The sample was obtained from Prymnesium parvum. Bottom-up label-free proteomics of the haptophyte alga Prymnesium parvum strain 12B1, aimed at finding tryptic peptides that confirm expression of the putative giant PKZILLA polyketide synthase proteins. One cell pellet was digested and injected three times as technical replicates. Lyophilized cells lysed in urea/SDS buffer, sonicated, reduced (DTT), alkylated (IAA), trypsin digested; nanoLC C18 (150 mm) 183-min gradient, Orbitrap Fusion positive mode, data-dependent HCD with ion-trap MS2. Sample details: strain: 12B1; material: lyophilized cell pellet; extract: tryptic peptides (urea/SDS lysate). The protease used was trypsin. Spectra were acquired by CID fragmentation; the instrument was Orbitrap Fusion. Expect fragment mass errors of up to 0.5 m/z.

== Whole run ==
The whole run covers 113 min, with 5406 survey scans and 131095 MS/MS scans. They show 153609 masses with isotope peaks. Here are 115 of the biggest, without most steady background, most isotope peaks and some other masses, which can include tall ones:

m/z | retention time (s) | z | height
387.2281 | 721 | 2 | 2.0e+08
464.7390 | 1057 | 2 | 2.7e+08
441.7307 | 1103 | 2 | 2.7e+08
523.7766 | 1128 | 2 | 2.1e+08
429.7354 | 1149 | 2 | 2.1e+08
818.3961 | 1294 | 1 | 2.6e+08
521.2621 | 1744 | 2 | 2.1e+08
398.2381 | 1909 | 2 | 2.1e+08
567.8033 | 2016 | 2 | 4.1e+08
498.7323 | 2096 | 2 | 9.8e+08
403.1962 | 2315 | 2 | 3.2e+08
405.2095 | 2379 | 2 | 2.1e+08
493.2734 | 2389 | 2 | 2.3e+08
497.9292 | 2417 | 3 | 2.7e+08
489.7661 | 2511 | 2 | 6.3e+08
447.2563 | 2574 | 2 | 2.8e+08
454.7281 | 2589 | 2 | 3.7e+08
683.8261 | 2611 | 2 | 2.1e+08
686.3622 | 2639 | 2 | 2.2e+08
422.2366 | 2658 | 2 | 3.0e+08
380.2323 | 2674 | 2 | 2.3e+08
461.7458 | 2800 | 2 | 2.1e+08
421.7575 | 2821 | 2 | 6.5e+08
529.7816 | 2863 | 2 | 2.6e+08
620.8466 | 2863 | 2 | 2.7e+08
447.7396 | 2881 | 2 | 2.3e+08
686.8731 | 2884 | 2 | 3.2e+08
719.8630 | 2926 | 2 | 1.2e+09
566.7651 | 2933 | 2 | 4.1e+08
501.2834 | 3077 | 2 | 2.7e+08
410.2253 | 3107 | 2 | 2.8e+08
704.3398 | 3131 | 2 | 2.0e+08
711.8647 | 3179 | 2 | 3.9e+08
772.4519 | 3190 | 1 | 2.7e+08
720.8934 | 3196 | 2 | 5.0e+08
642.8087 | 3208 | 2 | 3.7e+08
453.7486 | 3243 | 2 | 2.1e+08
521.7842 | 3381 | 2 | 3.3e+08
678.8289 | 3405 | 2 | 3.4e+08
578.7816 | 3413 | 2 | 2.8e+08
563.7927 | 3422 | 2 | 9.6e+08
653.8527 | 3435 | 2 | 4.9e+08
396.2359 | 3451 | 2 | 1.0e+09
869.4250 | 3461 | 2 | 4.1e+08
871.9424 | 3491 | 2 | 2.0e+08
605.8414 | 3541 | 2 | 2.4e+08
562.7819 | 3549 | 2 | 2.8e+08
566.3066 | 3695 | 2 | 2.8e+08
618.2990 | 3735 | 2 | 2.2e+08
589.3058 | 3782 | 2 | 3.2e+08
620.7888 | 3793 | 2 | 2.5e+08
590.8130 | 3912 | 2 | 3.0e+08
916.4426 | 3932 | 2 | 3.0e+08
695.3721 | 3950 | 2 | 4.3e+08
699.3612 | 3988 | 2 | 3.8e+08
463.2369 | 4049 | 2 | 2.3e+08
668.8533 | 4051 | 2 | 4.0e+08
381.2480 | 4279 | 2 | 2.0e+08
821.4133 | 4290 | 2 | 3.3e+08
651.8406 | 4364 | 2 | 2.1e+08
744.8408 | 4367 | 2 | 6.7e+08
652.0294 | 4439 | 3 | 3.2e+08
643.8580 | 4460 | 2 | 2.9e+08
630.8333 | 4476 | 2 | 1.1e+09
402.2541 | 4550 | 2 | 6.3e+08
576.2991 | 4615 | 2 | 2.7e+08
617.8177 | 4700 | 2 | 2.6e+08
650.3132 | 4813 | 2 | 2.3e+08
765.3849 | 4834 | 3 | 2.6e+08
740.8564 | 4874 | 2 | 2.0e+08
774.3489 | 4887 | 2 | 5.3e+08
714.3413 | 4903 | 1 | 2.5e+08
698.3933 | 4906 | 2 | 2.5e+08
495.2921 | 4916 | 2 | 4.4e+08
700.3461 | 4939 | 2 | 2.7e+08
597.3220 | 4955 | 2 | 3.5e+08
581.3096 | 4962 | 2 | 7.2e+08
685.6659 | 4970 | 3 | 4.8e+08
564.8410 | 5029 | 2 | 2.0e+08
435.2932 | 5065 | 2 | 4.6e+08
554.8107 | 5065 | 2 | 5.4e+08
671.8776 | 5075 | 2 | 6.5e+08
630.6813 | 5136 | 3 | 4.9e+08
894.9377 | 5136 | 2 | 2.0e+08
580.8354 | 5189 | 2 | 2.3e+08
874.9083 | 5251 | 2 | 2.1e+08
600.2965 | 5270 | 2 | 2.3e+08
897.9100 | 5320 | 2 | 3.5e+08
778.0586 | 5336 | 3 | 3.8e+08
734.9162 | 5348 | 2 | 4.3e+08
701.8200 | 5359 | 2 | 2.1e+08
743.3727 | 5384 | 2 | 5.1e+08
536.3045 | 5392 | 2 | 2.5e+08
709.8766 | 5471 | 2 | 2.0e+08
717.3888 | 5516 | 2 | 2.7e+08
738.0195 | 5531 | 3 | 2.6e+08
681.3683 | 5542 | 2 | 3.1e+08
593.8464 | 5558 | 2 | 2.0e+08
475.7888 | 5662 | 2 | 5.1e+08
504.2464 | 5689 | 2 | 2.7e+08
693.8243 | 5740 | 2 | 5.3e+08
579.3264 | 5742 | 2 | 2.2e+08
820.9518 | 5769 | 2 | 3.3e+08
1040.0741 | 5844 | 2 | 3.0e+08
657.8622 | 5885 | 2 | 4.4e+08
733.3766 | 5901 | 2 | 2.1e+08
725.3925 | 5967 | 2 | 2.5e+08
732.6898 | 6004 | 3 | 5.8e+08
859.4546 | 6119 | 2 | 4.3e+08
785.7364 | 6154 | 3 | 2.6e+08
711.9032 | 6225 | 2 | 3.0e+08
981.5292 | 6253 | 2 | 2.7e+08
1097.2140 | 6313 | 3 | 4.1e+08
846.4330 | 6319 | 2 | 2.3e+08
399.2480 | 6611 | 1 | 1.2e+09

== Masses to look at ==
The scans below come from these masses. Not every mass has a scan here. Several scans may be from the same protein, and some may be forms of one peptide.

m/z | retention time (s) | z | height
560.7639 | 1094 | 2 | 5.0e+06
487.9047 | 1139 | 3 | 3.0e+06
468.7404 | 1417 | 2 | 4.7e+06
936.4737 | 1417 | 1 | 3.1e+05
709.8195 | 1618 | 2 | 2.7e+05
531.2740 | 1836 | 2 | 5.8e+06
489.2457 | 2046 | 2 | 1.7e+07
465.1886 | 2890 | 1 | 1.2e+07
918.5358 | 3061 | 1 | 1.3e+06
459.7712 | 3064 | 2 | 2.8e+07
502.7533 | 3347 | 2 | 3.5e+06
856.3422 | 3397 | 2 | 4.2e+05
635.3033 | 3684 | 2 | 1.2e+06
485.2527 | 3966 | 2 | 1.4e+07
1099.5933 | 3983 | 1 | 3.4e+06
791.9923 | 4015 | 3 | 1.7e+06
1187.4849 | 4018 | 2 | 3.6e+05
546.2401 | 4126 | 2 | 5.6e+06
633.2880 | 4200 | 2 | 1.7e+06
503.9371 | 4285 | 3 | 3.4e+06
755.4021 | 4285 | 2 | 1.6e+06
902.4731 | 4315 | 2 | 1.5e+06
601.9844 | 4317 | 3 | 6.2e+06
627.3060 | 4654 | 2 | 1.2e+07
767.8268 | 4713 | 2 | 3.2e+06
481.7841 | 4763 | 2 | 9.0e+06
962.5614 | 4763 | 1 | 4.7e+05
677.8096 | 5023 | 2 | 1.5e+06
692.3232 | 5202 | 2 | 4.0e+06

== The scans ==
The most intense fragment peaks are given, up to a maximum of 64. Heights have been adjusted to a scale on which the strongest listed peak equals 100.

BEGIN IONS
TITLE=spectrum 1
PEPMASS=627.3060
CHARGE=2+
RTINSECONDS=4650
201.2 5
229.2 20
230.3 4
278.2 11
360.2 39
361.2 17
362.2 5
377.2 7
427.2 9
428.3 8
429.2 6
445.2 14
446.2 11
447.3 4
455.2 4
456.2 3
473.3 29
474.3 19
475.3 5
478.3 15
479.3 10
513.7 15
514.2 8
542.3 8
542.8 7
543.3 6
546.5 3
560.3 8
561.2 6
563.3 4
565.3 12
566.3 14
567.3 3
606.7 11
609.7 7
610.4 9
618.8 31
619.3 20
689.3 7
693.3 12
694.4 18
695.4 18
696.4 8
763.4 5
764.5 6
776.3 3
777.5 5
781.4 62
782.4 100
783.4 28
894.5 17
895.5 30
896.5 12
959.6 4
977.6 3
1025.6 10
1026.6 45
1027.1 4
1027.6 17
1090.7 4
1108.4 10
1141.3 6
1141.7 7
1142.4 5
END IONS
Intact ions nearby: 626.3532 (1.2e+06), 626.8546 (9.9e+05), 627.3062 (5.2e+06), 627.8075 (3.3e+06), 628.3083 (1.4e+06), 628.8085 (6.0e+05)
Matches:
* IDMLSESTVMK: near certain, 99%
Fragment ions: a2 = 201.2, b2 = 229.2, y2 = 278.2, b3 = 360.2, y3 = 377.2, a4 = 445.2, b4-H2O = 455.2, b4 = 473.3, y4 = 478.3, b5-H2O = 542.3, b5 = 560.3, y5 = 565.3, prec-H2O²⁺ = 618.8, prec-NH3²⁺ = 619.3, b6 = 689.3, y6 = 694.4, y7-H2O = 763.4, b7 = 776.3, y7 = 781.4, y8 = 894.5, y9 = 1025.6

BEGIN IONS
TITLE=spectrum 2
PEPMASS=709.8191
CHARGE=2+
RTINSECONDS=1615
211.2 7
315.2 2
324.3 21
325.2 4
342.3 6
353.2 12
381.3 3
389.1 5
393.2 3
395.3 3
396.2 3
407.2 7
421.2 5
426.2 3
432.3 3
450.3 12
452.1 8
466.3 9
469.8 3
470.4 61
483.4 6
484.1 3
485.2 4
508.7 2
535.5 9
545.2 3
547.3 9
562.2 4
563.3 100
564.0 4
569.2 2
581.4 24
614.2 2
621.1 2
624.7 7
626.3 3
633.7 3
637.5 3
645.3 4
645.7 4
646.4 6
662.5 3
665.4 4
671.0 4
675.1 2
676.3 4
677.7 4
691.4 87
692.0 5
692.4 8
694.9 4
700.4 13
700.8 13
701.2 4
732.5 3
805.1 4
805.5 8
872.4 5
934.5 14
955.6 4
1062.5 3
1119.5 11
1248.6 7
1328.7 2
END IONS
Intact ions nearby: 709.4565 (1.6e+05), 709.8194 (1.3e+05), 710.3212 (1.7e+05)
Matches:
* VAEGGAEEEGTVDR: very likely, 90%
Fragment ions: y3 = 389.1, b6 = 485.2, y5 = 547.3, b7 = 614.2, y6 = 676.3, prec-H2O²⁺ = 700.8, y7 = 805.5, b9 = 872.4, y8 = 934.5, y10 = 1062.5, y11 = 1119.5, y12 = 1248.6

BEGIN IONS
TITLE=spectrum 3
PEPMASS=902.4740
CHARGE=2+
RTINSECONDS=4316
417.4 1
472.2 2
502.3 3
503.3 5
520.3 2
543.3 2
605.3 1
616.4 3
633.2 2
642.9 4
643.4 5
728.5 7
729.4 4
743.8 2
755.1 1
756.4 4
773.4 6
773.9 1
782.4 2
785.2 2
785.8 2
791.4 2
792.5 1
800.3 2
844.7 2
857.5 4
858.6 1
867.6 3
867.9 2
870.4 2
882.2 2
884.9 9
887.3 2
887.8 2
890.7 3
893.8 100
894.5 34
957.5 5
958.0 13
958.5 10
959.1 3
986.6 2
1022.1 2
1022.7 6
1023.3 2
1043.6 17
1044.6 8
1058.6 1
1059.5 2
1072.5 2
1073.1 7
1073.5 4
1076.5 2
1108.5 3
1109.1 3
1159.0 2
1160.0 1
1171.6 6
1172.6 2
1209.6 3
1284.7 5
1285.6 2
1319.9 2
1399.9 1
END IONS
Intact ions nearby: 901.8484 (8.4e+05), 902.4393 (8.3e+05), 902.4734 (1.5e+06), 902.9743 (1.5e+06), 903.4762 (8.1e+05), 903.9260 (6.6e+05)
Matches:
* QLYDLKGEEPTINGVK: near certain, 99%
Fragment ions: b4-H2O = 502.3, b4-NH3 = 503.3, b4 = 520.3, b5-NH3 = 616.4, y12²⁺ = 642.9, y7 = 728.5, y7+i = 729.4, y8 = 857.5, y8+i = 858.6, prec-H2O²⁺ = 893.8, y10 = 1043.6, y10+i = 1044.6, b9-NH3 = 1059.5, y11 = 1171.6, y11+i = 1172.6, y12 = 1284.7, y12+i = 1285.6

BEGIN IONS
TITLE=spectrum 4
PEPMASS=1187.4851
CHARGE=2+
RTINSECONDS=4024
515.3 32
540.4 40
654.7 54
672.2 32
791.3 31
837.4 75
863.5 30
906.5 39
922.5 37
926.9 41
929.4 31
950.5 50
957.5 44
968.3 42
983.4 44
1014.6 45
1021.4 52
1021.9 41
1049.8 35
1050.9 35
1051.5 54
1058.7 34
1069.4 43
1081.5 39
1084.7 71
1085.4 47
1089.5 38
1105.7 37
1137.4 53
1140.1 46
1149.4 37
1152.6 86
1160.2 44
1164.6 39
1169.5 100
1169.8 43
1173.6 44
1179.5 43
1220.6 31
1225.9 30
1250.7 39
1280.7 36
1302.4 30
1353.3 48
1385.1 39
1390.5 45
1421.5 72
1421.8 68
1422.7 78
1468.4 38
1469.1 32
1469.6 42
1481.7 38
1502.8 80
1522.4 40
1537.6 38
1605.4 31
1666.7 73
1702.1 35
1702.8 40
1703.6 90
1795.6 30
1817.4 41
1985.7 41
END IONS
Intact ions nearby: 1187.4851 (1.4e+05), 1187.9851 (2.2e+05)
Matches:
* KVDTIDYADEEEEEEGKDEM: very likely, 90%
Fragment ions: b6 = 672.2, y7 = 837.4, b8 = 906.5, b9 = 1021.4, y11 = 1353.3, y12 = 1468.4, b13 = 1537.6, b14 = 1666.7, y14 = 1702.8, b15 = 1795.6, y15 = 1817.4

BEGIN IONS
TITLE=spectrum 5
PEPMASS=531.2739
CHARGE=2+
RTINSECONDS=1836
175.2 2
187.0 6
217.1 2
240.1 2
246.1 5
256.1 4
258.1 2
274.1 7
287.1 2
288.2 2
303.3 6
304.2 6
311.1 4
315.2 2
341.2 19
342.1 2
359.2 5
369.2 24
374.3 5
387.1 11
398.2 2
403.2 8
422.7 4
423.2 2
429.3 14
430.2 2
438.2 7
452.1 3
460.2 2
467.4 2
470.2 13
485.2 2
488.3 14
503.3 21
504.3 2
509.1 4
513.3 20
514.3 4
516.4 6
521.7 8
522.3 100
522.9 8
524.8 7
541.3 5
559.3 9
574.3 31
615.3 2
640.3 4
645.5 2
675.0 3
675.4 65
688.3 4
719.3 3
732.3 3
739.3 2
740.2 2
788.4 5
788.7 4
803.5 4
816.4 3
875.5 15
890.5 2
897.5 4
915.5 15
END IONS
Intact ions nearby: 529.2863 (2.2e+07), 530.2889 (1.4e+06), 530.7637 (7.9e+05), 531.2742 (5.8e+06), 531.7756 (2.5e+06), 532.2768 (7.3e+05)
Matches:
* ADSLTAEQVK: near certain, 99%
Fragment ions: b2 = 187.0, b3-H2O = 256.1, b3 = 274.1, a4 = 359.2, b4-H2O = 369.2, y3 = 374.3, b4 = 387.1, y8-H2O²⁺ = 429.3, y8²⁺ = 438.2, b5-H2O = 470.2, b5 = 488.3, y4 = 503.3, y4+i = 504.3, prec-H2O²⁺ = 522.3, b6-H2O = 541.3, b6 = 559.3, y5 = 574.3, y6 = 675.4, b7 = 688.3, b8 = 816.4, y8 = 875.5, b9-H2O = 897.5, b9 = 915.5

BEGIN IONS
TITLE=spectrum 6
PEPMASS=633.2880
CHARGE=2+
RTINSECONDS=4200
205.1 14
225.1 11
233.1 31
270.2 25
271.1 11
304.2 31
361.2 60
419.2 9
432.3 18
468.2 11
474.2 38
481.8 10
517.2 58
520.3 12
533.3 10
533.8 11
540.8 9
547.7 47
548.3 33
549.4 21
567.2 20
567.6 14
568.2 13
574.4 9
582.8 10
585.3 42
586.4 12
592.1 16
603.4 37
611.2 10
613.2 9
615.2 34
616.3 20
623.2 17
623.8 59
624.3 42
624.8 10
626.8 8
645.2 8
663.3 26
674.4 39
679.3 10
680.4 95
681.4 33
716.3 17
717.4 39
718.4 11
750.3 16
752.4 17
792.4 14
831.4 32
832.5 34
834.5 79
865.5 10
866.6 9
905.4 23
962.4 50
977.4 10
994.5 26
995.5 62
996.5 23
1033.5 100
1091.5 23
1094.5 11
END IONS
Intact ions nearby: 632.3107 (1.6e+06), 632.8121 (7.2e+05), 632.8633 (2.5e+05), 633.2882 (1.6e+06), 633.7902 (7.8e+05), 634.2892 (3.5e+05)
Matches:
* TMAQC[+57.0215]AEIWR: near certain, 99%
Fragment ions: a2 = 205.1, b2 = 233.1, b3 = 304.2, y2 = 361.2, b4 = 432.3, y3 = 474.2, y7²⁺ = 481.8, y8²⁺ = 517.2, y9²⁺ = 582.8, b5 = 592.1, y4 = 603.4, prec-H2O²⁺ = 624.3, b6-H2O = 645.2, b6 = 663.3, y5 = 674.4, b7 = 792.4, y6 = 834.5, b8 = 905.4, y7 = 962.4, y8 = 1033.5, b9 = 1091.5

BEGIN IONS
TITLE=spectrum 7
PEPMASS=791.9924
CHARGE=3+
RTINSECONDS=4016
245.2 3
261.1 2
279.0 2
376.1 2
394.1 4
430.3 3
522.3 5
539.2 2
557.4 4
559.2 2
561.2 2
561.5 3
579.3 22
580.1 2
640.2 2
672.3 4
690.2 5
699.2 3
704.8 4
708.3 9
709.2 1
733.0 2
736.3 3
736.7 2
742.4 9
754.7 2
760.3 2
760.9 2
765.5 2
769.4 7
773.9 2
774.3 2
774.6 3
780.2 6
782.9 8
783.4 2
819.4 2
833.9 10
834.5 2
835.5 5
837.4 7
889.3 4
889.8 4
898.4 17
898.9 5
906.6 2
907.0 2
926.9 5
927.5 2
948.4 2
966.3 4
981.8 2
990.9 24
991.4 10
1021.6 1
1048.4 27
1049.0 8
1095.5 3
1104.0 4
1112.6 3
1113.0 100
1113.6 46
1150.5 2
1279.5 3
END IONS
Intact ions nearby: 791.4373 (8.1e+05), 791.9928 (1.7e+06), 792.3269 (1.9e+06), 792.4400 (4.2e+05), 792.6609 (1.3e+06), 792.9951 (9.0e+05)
Matches:
* KVDTIDYADEEEEEEGKDEM: near certain, 99%
Fragment ions: y2-H2O = 261.1, y3-H2O = 376.1, y3 = 394.1, y4 = 522.3, b5 = 557.4, y5-H2O = 561.2, y5 = 579.3, y5+i = 580.1, b11²⁺ = 640.2, b6 = 672.3, y6-H2O = 690.2, b12²⁺ = 704.8, y6 = 708.3, y6+i = 709.2, b19³⁺ = 742.4, b13-H2O²⁺ = 760.3, b13²⁺ = 769.4, b14²⁺ = 833.9, b7 = 835.5, y7 = 837.4, b15²⁺ = 898.4, b16²⁺ = 926.9, y8 = 966.3, b17²⁺ = 990.9, b18²⁺ = 1048.4, y9 = 1095.5, b19-H2O²⁺ = 1104.0, b19²⁺ = 1113.0, b10 = 1150.5, b11 = 1279.5

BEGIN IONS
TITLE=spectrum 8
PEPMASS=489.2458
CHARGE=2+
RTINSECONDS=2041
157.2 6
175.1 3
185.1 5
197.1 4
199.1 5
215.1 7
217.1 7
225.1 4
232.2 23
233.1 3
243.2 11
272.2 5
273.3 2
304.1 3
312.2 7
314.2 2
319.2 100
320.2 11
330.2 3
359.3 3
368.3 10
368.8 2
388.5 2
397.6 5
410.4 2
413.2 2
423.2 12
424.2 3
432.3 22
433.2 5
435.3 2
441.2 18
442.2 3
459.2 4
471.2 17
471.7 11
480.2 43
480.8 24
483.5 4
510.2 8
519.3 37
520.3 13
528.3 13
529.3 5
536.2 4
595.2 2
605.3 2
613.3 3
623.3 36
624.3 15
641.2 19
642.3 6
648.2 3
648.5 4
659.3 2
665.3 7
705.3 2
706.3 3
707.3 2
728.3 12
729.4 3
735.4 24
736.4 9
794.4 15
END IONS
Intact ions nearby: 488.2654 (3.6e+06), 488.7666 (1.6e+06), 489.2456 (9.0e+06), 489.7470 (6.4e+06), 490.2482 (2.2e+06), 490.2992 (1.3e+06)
Matches:
* ELSESISGR: near certain, 99%
Fragment ions: y1-H2O = 157.2, y1 = 175.1, b2-H2O = 225.1, y2 = 232.2, b2 = 243.2, b3-H2O = 312.2, y3 = 319.2, b3 = 330.2, y7²⁺ = 368.3, y4 = 432.3, y4+i = 433.2, b4-H2O = 441.2, b4-H2O+i = 442.2, b4 = 459.2, prec-H2O²⁺ = 480.2, y5 = 519.3, y5+i = 520.3, b5-H2O = 528.3, b5-H2O+i = 529.3, b6 = 659.3, b7-H2O = 728.3, b7-H2O+i = 729.4, y7 = 735.4, y7+i = 736.4

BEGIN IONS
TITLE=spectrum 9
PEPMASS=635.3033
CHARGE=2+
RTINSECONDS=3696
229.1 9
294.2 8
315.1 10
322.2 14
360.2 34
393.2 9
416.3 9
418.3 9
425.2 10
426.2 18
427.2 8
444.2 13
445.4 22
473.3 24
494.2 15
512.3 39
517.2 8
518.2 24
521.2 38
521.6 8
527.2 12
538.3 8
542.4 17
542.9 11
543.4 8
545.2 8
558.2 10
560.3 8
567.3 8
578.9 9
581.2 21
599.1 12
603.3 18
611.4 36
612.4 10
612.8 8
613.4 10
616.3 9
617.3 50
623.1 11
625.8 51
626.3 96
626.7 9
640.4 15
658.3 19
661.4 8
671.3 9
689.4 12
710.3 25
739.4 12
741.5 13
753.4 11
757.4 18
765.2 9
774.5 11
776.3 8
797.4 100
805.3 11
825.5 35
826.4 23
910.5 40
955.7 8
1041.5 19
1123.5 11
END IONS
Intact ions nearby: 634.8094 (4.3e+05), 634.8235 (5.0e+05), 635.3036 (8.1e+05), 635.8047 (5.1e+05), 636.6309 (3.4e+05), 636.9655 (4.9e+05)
Against scan 1, the neutral mass is about 15.99 Da heavier. Recurring here: that scan's b2, b3, b4, b5, b6 and b7. Moved by the same mass: scan 1's y2 to 294.2, y3 to 393.2, y4 to 494.2, y5 to 581.2, y6 to 710.3.
Matches:
* IDMLSESTVM[+15.9949]K: near certain, 99%
Fragment ions: b2 = 229.1, y2 = 294.2, b3 = 360.2, y3 = 393.2, a4 = 445.4, b4 = 473.3, y4 = 494.2, y9-H2O²⁺ = 512.3, y9²⁺ = 521.2, b5 = 560.3, y10²⁺ = 578.9, y5 = 581.2, prec-H2O²⁺ = 626.3, a6 = 661.4, b6-H2O = 671.3, b6 = 689.4, y6 = 710.3, b7 = 776.3, y7 = 797.4, y8 = 910.5, y9 = 1041.5, b10 = 1123.5

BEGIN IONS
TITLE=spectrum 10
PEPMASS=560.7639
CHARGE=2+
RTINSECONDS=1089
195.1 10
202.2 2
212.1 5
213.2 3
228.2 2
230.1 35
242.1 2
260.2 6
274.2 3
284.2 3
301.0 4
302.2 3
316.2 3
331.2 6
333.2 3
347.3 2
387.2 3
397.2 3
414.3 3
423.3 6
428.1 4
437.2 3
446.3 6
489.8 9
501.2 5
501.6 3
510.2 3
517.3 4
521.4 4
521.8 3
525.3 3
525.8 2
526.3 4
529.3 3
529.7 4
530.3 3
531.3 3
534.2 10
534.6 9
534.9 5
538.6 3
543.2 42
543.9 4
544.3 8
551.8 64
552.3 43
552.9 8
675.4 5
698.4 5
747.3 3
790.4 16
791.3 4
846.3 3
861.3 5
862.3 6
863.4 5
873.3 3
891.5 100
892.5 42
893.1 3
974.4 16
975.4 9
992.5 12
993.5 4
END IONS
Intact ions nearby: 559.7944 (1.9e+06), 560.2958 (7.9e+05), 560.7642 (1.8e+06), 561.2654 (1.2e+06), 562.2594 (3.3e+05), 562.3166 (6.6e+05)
Matches:
* TQTDDHYLK: near certain, 99%
Fragment ions: a2 = 202.2, b2-H2O = 212.1, b2 = 230.1, y2 = 260.2, b3 = 331.2, y3 = 423.3, b4-H2O = 428.1, b5-H2O = 543.2, prec-H2O²⁺ = 551.8, y5 = 675.4, b6 = 698.4, y6 = 790.4, y6+i = 791.3, b7 = 861.3, y7 = 891.5, y7+i = 892.5, b8 = 974.4, b8+i = 975.4

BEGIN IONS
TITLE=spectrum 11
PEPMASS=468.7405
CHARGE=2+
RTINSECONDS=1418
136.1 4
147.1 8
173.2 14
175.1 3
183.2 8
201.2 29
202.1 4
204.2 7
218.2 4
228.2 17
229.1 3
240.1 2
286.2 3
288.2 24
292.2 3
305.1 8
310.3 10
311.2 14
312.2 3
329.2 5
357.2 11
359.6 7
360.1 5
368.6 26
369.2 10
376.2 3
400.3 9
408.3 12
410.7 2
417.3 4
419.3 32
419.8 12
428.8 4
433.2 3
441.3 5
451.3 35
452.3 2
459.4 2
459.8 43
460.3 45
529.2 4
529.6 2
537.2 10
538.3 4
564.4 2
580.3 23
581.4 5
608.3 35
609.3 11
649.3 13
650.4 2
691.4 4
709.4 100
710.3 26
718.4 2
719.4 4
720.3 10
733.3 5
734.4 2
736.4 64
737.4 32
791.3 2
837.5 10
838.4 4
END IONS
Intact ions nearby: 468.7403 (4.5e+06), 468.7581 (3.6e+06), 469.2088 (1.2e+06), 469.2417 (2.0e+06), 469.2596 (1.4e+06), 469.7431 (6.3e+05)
Matches:
* VTQAEGFGK: near certain, 99%
Fragment ions: y1 = 147.1, a2 = 173.2, b2-H2O = 183.2, b2 = 201.2, y2 = 204.2, b3-H2O = 311.2, b3 = 329.2, y7²⁺ = 368.6, b4 = 400.3, y4 = 408.3, y8²⁺ = 419.3, prec-H2O²⁺ = 459.8, b5 = 529.2, y5 = 537.2, y5+i = 538.3, y6 = 608.3, y6+i = 609.3, y7-H2O = 718.4, y7-NH3 = 719.4, b7 = 733.3, b7+i = 734.4, y7 = 736.4, y7+i = 737.4, y8 = 837.5, y8+i = 838.4

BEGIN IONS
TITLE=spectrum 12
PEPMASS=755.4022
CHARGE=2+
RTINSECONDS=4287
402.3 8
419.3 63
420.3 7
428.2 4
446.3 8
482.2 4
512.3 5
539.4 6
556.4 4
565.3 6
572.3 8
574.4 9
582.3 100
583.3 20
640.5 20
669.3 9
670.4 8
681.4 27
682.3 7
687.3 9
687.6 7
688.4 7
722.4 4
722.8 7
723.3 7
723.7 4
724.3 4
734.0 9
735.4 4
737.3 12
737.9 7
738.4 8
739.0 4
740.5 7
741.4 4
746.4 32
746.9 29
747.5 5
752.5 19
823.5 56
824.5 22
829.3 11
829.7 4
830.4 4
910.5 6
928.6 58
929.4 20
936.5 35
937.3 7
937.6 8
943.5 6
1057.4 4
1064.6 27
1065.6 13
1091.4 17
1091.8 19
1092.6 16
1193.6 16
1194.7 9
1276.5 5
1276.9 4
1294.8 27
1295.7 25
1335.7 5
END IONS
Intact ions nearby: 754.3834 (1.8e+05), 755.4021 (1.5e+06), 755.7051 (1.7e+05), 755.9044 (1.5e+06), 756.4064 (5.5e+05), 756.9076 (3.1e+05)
Matches:
* SKTEQLAAVYPFR: near certain, 99%
Fragment ions: y3-NH3 = 402.3, y3 = 419.3, y3+i = 420.3, b4-H2O = 428.2, b4 = 446.3, b5-H2O = 556.4, y4-NH3 = 565.3, b5 = 574.4, y4 = 582.3, y4+i = 583.3, b6-H2O = 669.3, y5 = 681.4, y5+i = 682.3, b6 = 687.3, y6-NH3 = 735.4, b7-H2O = 740.5, prec-H2O²⁺ = 746.4, y6 = 752.5, y7 = 823.5, y7+i = 824.5, b8 = 829.3, b9-H2O = 910.5, b9 = 928.6, b9+i = 929.4, y8 = 936.5, y9 = 1064.6, y9+i = 1065.6, y10 = 1193.6, y10+i = 1194.7, y11 = 1294.8, y11+i = 1295.7, b12 = 1335.7

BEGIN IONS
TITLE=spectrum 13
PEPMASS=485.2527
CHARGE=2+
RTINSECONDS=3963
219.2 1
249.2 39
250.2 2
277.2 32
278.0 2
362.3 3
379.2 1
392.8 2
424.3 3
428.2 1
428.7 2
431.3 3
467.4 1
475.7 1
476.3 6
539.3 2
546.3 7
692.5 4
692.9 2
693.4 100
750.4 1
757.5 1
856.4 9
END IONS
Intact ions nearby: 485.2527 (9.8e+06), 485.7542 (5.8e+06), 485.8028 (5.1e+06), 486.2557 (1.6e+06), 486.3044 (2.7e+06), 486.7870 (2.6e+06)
Matches:
* IYFDGNLK: near certain, 99%
Fragment ions: a2 = 249.2, b2 = 277.2, b3 = 424.3, y4 = 431.3, prec-H2O²⁺ = 476.3, b4 = 539.3, y5 = 546.3, b6-H2O = 692.5, y6 = 693.4, y7 = 856.4

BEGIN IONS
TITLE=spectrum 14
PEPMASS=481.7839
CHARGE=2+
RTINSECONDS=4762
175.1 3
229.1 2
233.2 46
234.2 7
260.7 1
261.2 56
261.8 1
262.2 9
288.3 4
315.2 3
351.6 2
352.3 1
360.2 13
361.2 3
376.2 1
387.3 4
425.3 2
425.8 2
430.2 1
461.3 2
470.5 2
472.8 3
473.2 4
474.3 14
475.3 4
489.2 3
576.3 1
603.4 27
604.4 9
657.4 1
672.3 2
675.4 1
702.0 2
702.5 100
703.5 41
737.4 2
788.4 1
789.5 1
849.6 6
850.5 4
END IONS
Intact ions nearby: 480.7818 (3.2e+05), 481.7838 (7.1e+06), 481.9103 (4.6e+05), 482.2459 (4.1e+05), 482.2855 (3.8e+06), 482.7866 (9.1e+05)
Matches:
* IFVESVLR: near certain, 99%
Fragment ions: y1 = 175.1, a2 = 233.2, b2 = 261.2, y2 = 288.3, y6²⁺ = 351.6, b3 = 360.2, b3+i = 361.2, y3 = 387.3, y7²⁺ = 425.3, prec-H2O²⁺ = 472.8, y4 = 474.3, y4+i = 475.3, b4 = 489.2, b5 = 576.3, y5 = 603.4, y5+i = 604.4, b6-H2O = 657.4, b6 = 675.4, y6 = 702.5, y6+i = 703.5, b7 = 788.4, y7 = 849.6, y7+i = 850.5

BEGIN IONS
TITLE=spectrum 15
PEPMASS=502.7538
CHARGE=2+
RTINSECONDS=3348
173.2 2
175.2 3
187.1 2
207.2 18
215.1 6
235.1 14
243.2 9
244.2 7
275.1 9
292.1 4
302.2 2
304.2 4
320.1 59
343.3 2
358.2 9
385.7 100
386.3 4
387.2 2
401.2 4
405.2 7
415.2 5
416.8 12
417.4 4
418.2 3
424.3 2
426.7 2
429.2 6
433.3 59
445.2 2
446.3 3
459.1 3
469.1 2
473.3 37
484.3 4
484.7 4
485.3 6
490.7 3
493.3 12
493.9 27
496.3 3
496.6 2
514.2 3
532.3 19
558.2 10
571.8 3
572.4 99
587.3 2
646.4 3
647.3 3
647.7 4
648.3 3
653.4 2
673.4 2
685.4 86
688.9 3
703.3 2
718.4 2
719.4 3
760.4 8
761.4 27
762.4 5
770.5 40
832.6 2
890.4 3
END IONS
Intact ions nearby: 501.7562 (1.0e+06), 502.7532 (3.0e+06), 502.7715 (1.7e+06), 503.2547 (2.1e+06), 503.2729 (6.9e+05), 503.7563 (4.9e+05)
Matches:
* DGFIVDNPK: near certain, 99%
Fragment ions: b2 = 173.2, y2 = 244.2, a3 = 292.1, b3-H2O = 302.2, b3 = 320.1, y6²⁺ = 343.3, y3 = 358.2, b4-H2O = 415.2, y7²⁺ = 416.8, b4 = 433.3, y4 = 473.3, prec-H2O²⁺ = 493.9, b5 = 532.3, y5 = 572.4, b6 = 647.3, y6 = 685.4, b7 = 761.4, b7+i = 762.4, y7 = 832.6

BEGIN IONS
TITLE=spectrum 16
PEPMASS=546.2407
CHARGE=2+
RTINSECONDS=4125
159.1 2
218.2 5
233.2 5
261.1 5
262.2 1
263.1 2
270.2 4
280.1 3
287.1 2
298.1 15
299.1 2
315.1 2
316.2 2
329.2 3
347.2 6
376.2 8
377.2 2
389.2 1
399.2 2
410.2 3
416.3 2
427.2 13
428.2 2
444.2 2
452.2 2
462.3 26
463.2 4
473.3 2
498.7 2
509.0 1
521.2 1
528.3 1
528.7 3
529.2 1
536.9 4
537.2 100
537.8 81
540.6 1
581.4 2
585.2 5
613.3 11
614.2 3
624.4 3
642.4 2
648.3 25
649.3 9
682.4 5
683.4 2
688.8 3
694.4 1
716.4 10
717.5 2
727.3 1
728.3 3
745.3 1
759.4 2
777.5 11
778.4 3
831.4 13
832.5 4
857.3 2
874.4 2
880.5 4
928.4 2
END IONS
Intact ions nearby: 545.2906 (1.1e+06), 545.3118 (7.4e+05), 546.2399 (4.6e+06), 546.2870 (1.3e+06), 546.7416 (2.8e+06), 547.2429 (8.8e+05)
Matches:
* QWEWDEAK: near certain, 99%
Fragment ions: y2 = 218.2, b2-NH3 = 298.1, b2 = 315.1, y3-H2O = 329.2, y3 = 347.2, b3-NH3 = 427.2, b3-NH3+i = 428.2, y4 = 462.3, y4+i = 463.2, prec-H2O²⁺ = 537.2, b4-NH3 = 613.3, b4-NH3+i = 614.2, y5 = 648.3, y5+i = 649.3, b5-NH3 = 728.3, y6 = 777.5, y6+i = 778.4, b6 = 874.4

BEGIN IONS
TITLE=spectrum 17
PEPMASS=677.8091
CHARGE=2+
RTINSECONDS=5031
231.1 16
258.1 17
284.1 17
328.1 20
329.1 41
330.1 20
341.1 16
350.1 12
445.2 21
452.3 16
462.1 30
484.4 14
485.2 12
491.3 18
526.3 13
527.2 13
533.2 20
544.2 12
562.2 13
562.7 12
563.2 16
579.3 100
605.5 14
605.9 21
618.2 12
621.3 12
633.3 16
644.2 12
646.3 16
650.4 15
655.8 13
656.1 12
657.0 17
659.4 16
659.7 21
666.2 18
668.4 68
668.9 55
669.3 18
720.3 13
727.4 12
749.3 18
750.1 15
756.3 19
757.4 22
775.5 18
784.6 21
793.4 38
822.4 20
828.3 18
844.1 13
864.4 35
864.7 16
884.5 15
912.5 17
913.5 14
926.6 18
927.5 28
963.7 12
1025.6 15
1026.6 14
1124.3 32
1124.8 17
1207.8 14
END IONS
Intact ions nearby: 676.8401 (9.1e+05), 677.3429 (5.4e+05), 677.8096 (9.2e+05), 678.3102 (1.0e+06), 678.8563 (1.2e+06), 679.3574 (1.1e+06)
Matches:
* TEMEAFLADEAK: near certain, 99%
Fragment ions: b2 = 231.1, y3-H2O = 329.1, y4-NH3 = 445.2, y4 = 462.1, b4 = 491.3, y5 = 533.2, b5-H2O = 544.2, b5 = 562.2, y10²⁺ = 562.7, y6 = 646.3, prec-H2O²⁺ = 668.4, y7 = 793.4, b7 = 822.4, y8 = 864.4, y10 = 1124.3

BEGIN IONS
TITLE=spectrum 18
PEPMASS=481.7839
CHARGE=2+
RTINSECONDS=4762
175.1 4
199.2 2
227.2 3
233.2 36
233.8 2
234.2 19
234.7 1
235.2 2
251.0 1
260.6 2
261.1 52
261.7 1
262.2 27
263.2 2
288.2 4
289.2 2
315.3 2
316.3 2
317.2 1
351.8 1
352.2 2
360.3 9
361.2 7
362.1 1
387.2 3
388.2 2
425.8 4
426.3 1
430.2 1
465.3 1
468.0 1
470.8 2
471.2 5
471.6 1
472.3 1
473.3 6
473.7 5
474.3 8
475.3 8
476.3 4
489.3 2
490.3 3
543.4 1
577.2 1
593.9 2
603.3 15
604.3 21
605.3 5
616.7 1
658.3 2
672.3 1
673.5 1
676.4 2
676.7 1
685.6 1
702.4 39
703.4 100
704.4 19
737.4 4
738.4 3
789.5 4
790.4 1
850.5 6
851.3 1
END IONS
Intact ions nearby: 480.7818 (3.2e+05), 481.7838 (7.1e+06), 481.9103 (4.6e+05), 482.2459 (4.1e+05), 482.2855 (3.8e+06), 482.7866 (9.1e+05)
Same precursor as scan 14 and at about the same time. The peaks in common include scan 14's b2, b3, y1, y2, y3, y4, y5 and y6.
Matches:
* IFVESVLR: near certain, 99%
Fragment ions: y1 = 175.1, a2 = 233.2, b2 = 261.1, y2 = 288.2, b3 = 360.3, y3 = 387.2, b4-H2O = 471.2, y4 = 474.3, y5 = 603.3, y6 = 702.4

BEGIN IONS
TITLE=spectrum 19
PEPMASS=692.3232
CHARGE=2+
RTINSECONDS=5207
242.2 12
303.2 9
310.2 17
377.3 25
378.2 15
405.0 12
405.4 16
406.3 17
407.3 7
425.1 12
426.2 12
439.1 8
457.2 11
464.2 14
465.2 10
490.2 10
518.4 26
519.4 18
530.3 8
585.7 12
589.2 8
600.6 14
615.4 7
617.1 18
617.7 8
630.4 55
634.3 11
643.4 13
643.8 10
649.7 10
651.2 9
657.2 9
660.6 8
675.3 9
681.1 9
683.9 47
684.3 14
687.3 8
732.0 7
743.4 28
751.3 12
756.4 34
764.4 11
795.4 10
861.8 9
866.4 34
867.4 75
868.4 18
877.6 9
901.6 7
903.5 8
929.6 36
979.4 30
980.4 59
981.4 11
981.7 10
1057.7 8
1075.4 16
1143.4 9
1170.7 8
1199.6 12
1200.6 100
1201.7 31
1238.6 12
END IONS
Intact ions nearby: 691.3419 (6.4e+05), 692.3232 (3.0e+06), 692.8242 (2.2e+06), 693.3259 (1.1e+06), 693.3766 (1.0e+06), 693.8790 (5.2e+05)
Matches:
* ALGYIDYYDYK: near certain, 99%
Fragment ions: b3 = 242.2, y2 = 310.2, a4 = 377.3, b4 = 405.4, y3 = 425.1, b5 = 518.4, y9²⁺ = 600.6, b6-H2O = 615.4, y5 = 751.3, y6 = 866.4, y7 = 979.4, y9 = 1199.6

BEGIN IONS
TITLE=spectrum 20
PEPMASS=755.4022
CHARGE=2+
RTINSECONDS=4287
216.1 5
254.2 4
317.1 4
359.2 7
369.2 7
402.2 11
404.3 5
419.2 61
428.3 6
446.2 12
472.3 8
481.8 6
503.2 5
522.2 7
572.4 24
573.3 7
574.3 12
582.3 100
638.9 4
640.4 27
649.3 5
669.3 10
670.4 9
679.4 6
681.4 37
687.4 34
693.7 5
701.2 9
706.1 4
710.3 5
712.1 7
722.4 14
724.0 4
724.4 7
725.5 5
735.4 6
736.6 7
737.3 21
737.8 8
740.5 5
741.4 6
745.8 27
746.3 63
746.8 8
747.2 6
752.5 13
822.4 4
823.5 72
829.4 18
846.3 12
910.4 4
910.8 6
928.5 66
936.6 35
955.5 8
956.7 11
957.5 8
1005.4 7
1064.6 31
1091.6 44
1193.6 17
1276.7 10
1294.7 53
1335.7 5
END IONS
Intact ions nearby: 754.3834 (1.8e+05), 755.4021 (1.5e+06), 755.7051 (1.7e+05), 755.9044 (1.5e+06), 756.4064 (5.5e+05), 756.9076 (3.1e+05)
The same precursor as scan 12 and at about the same time. Shared peaks include scan 12's y4, y5, y6, y7, y8, y9, y10 and y11.
Matches:
* SKTEQLAAVYPFR: near certain, 99%
Fragment ions: b2 = 216.1, b3 = 317.1, y3-NH3 = 402.2, y3 = 419.2, b4-H2O = 428.3, b4 = 446.2, b5 = 574.3, y4 = 582.3, b6-H2O = 669.3, y5 = 681.4, b6 = 687.4, y12²⁺ = 712.1, y6-NH3 = 735.4, b7-H2O = 740.5, b7-NH3 = 741.4, prec-H2O²⁺ = 746.3, y6 = 752.5, y7 = 823.5, b8 = 829.4, b9 = 928.5, y8 = 936.6, y9 = 1064.6, b10 = 1091.6, y10 = 1193.6, y11-H2O = 1276.7, y11 = 1294.7, b12 = 1335.7

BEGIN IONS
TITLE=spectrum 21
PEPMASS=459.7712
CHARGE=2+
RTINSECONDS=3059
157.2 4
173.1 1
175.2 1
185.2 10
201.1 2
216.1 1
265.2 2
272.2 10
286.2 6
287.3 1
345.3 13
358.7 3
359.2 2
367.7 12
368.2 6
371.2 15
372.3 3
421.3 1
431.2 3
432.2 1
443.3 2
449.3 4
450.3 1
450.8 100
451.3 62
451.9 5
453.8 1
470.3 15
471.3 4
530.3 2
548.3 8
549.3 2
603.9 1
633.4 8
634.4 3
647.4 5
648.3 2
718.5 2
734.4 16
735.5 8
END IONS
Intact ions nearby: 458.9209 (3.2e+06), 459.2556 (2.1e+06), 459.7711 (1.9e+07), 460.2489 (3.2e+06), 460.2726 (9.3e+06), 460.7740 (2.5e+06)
Matches:
* LATYVVPR: near certain, 99%
Fragment ions: y1 = 175.2, b2 = 185.2, y2 = 272.2, b3 = 286.2, y6-H2O²⁺ = 358.7, y6²⁺ = 367.7, y3 = 371.2, y3+i = 372.3, b4-H2O = 431.2, b4-H2O+i = 432.2, b4 = 449.3, b4+i = 450.3, prec-H2O²⁺ = 450.8, y4 = 470.3, y4+i = 471.3, b5 = 548.3, b5+i = 549.3, y5 = 633.4, y5+i = 634.4, b6 = 647.4, b6+i = 648.3, y6 = 734.4, y6+i = 735.5

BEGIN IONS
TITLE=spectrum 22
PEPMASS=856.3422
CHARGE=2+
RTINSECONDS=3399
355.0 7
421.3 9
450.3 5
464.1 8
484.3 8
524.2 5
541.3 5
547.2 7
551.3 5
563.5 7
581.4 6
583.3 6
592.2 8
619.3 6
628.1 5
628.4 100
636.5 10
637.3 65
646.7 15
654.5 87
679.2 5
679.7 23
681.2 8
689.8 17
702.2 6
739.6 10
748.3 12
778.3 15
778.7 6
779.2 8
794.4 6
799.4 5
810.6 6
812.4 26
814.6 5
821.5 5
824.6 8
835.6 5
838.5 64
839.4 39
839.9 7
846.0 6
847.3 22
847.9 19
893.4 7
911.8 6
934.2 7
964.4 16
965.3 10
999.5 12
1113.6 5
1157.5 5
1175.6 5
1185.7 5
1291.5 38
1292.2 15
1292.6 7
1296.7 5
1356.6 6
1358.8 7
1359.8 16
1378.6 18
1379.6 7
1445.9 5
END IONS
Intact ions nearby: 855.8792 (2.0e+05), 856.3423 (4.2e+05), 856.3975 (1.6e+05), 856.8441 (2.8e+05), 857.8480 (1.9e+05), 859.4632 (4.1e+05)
Matches:
* FSVSPDDADGEGAEC[+57.0215]R: near certain, 99%
Fragment ions: b4 = 421.3, y3 = 464.1, y5 = 592.2, y12-H2O²⁺ = 637.3, y12²⁺ = 646.7, y13²⁺ = 689.8, y14²⁺ = 739.6, b7 = 748.3, y7 = 778.3, prec-H2O²⁺ = 847.3, y8 = 893.4, y9 = 964.4, y9+i = 965.3, y12 = 1291.5, y13 = 1378.6, y13+i = 1379.6

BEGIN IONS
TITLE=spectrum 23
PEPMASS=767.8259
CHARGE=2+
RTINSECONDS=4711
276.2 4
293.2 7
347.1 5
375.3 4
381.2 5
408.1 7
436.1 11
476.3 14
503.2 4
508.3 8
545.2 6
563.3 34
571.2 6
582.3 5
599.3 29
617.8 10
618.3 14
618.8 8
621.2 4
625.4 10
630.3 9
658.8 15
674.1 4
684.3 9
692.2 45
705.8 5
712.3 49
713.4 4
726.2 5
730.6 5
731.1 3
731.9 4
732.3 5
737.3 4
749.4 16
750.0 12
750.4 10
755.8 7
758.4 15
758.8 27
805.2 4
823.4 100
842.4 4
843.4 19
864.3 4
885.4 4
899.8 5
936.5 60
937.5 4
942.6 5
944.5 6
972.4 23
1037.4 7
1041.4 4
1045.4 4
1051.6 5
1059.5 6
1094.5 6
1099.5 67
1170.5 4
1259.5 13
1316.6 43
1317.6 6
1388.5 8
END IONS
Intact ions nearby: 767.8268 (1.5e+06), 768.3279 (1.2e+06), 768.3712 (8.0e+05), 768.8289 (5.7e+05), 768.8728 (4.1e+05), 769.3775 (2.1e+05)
Matches:
* AFGC[+57.0215]YIMESEEAK: near certain, 99%
Fragment ions: b3 = 276.2, y3 = 347.1, a4 = 408.1, b4 = 436.1, y4 = 476.3, y5-H2O = 545.2, y5 = 563.3, a5 = 571.2, b5 = 599.3, y10²⁺ = 630.3, y11²⁺ = 658.8, a6 = 684.3, y6 = 692.2, b6 = 712.3, b6+i = 713.4, y12²⁺ = 732.3, prec-H2O²⁺ = 758.8, y7 = 823.4, b7 = 843.4, y8 = 936.5, y8+i = 937.5, a8 = 944.5, b8 = 972.4, b9-H2O = 1041.4, b9 = 1059.5, y9 = 1099.5, b10-H2O = 1170.5, y10 = 1259.5, y11 = 1316.6, b12 = 1388.5

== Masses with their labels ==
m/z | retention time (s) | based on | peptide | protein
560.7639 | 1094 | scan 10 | TQTDDHYLK | V-type proton ATPase subunit C (A0AB34ITP9)
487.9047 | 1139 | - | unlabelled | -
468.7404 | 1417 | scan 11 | VTQAEGFGK | Peptidase M3A/M3B catalytic domain-containing protein (A0AB34J586)
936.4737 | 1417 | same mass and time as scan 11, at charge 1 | VTQAEGFGK | Peptidase M3A/M3B catalytic domain-containing protein (A0AB34J586)
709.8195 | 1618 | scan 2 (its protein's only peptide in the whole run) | VAEGGAEEEGTVDR | WW domain-containing protein (A0AB34J1M9) (rests on one peptide)
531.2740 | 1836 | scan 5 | ADSLTAEQVK | Peptidase M3A/M3B catalytic domain-containing protein (A0AB34J586)
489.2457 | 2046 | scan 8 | ELSESISGR | V-type proton ATPase subunit C (A0AB34ITP9)
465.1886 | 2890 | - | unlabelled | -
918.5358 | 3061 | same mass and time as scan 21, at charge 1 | LATYVVPR | V-type proton ATPase subunit C (A0AB34ITP9)
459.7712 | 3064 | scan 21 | LATYVVPR | V-type proton ATPase subunit C (A0AB34ITP9)
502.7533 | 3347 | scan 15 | DGFIVDNPK | Peptidase M3A/M3B catalytic domain-containing protein (A0AB34J586)
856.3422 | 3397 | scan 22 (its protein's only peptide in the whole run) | FSVSPDDADGEGAEC[+57.0215]R | homogentisate 1,2-dioxygenase (A0AB34KBR4) (rests on one peptide)
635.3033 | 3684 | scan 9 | IDMLSESTVM[+15.9949]K | V-type proton ATPase subunit C (A0AB34ITP9)
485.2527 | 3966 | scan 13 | IYFDGNLK | HMG box domain-containing protein (A0AB34ITA5)
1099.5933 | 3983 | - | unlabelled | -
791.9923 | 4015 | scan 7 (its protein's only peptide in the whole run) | KVDTIDYADEEEEEEGKDEM | Uncharacterized protein (A0AB34JEQ0) (rests on one peptide)
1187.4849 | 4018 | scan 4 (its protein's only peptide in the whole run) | KVDTIDYADEEEEEEGKDEM | Uncharacterized protein (A0AB34JEQ0) (rests on one peptide)
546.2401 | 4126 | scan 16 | QWEWDEAK | V-type proton ATPase subunit C (A0AB34ITP9)
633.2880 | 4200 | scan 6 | TMAQC[+57.0215]AEIWR | HMG box domain-containing protein (A0AB34ITA5)
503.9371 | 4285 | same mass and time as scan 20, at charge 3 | SKTEQLAAVYPFR | V-type proton ATPase subunit C (A0AB34ITP9)
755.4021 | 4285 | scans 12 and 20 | SKTEQLAAVYPFR | V-type proton ATPase subunit C (A0AB34ITP9)
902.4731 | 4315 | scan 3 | QLYDLKGEEPTINGVK | V-type proton ATPase subunit C (A0AB34ITP9)
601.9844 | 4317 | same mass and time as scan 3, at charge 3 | QLYDLKGEEPTINGVK | V-type proton ATPase subunit C (A0AB34ITP9)
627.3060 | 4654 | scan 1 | IDMLSESTVMK | V-type proton ATPase subunit C (A0AB34ITP9)
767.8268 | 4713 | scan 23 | AFGC[+57.0215]YIMESEEAK | Peptidase M3A/M3B catalytic domain-containing protein (A0AB34J586)
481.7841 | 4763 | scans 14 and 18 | IFVESVLR | V-type proton ATPase subunit C (A0AB34ITP9)
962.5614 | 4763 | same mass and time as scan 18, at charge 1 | IFVESVLR | V-type proton ATPase subunit C (A0AB34ITP9)
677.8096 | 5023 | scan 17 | TEMEAFLADEAK | Peptidase M3A/M3B catalytic domain-containing protein (A0AB34J586)
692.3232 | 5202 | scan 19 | ALGYIDYYDYK | Peptidase M3A/M3B catalytic domain-containing protein (A0AB34J586)

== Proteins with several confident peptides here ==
- Scans 1, 3, 8, 9, 10, 12, 14, 16, 18, 20 and 21: 8 peptides of V-type proton ATPase subunit C (AB1Y20_008614, A0AB34ITP9). These scans cover residues 16-37, 61-71, 75-90, 98-105, 114-122, 197-204 and 295-302 of its 378 residues.
- Scans 5, 11, 15, 17, 19 and 23: 6 peptides of Peptidase M3A/M3B catalytic domain-containing protein (AB1Y20_004983, A0AB34J586). These scans cover residues 99-110, 121-130, 138-150, 233-252 and 551-559 of its 677 residues.
- Scans 6 and 13: 2 peptides of HMG box domain-containing protein (AB1Y20_008052, A0AB34ITA5). These scans cover residues 51-60 and 157-164 of its 173 residues.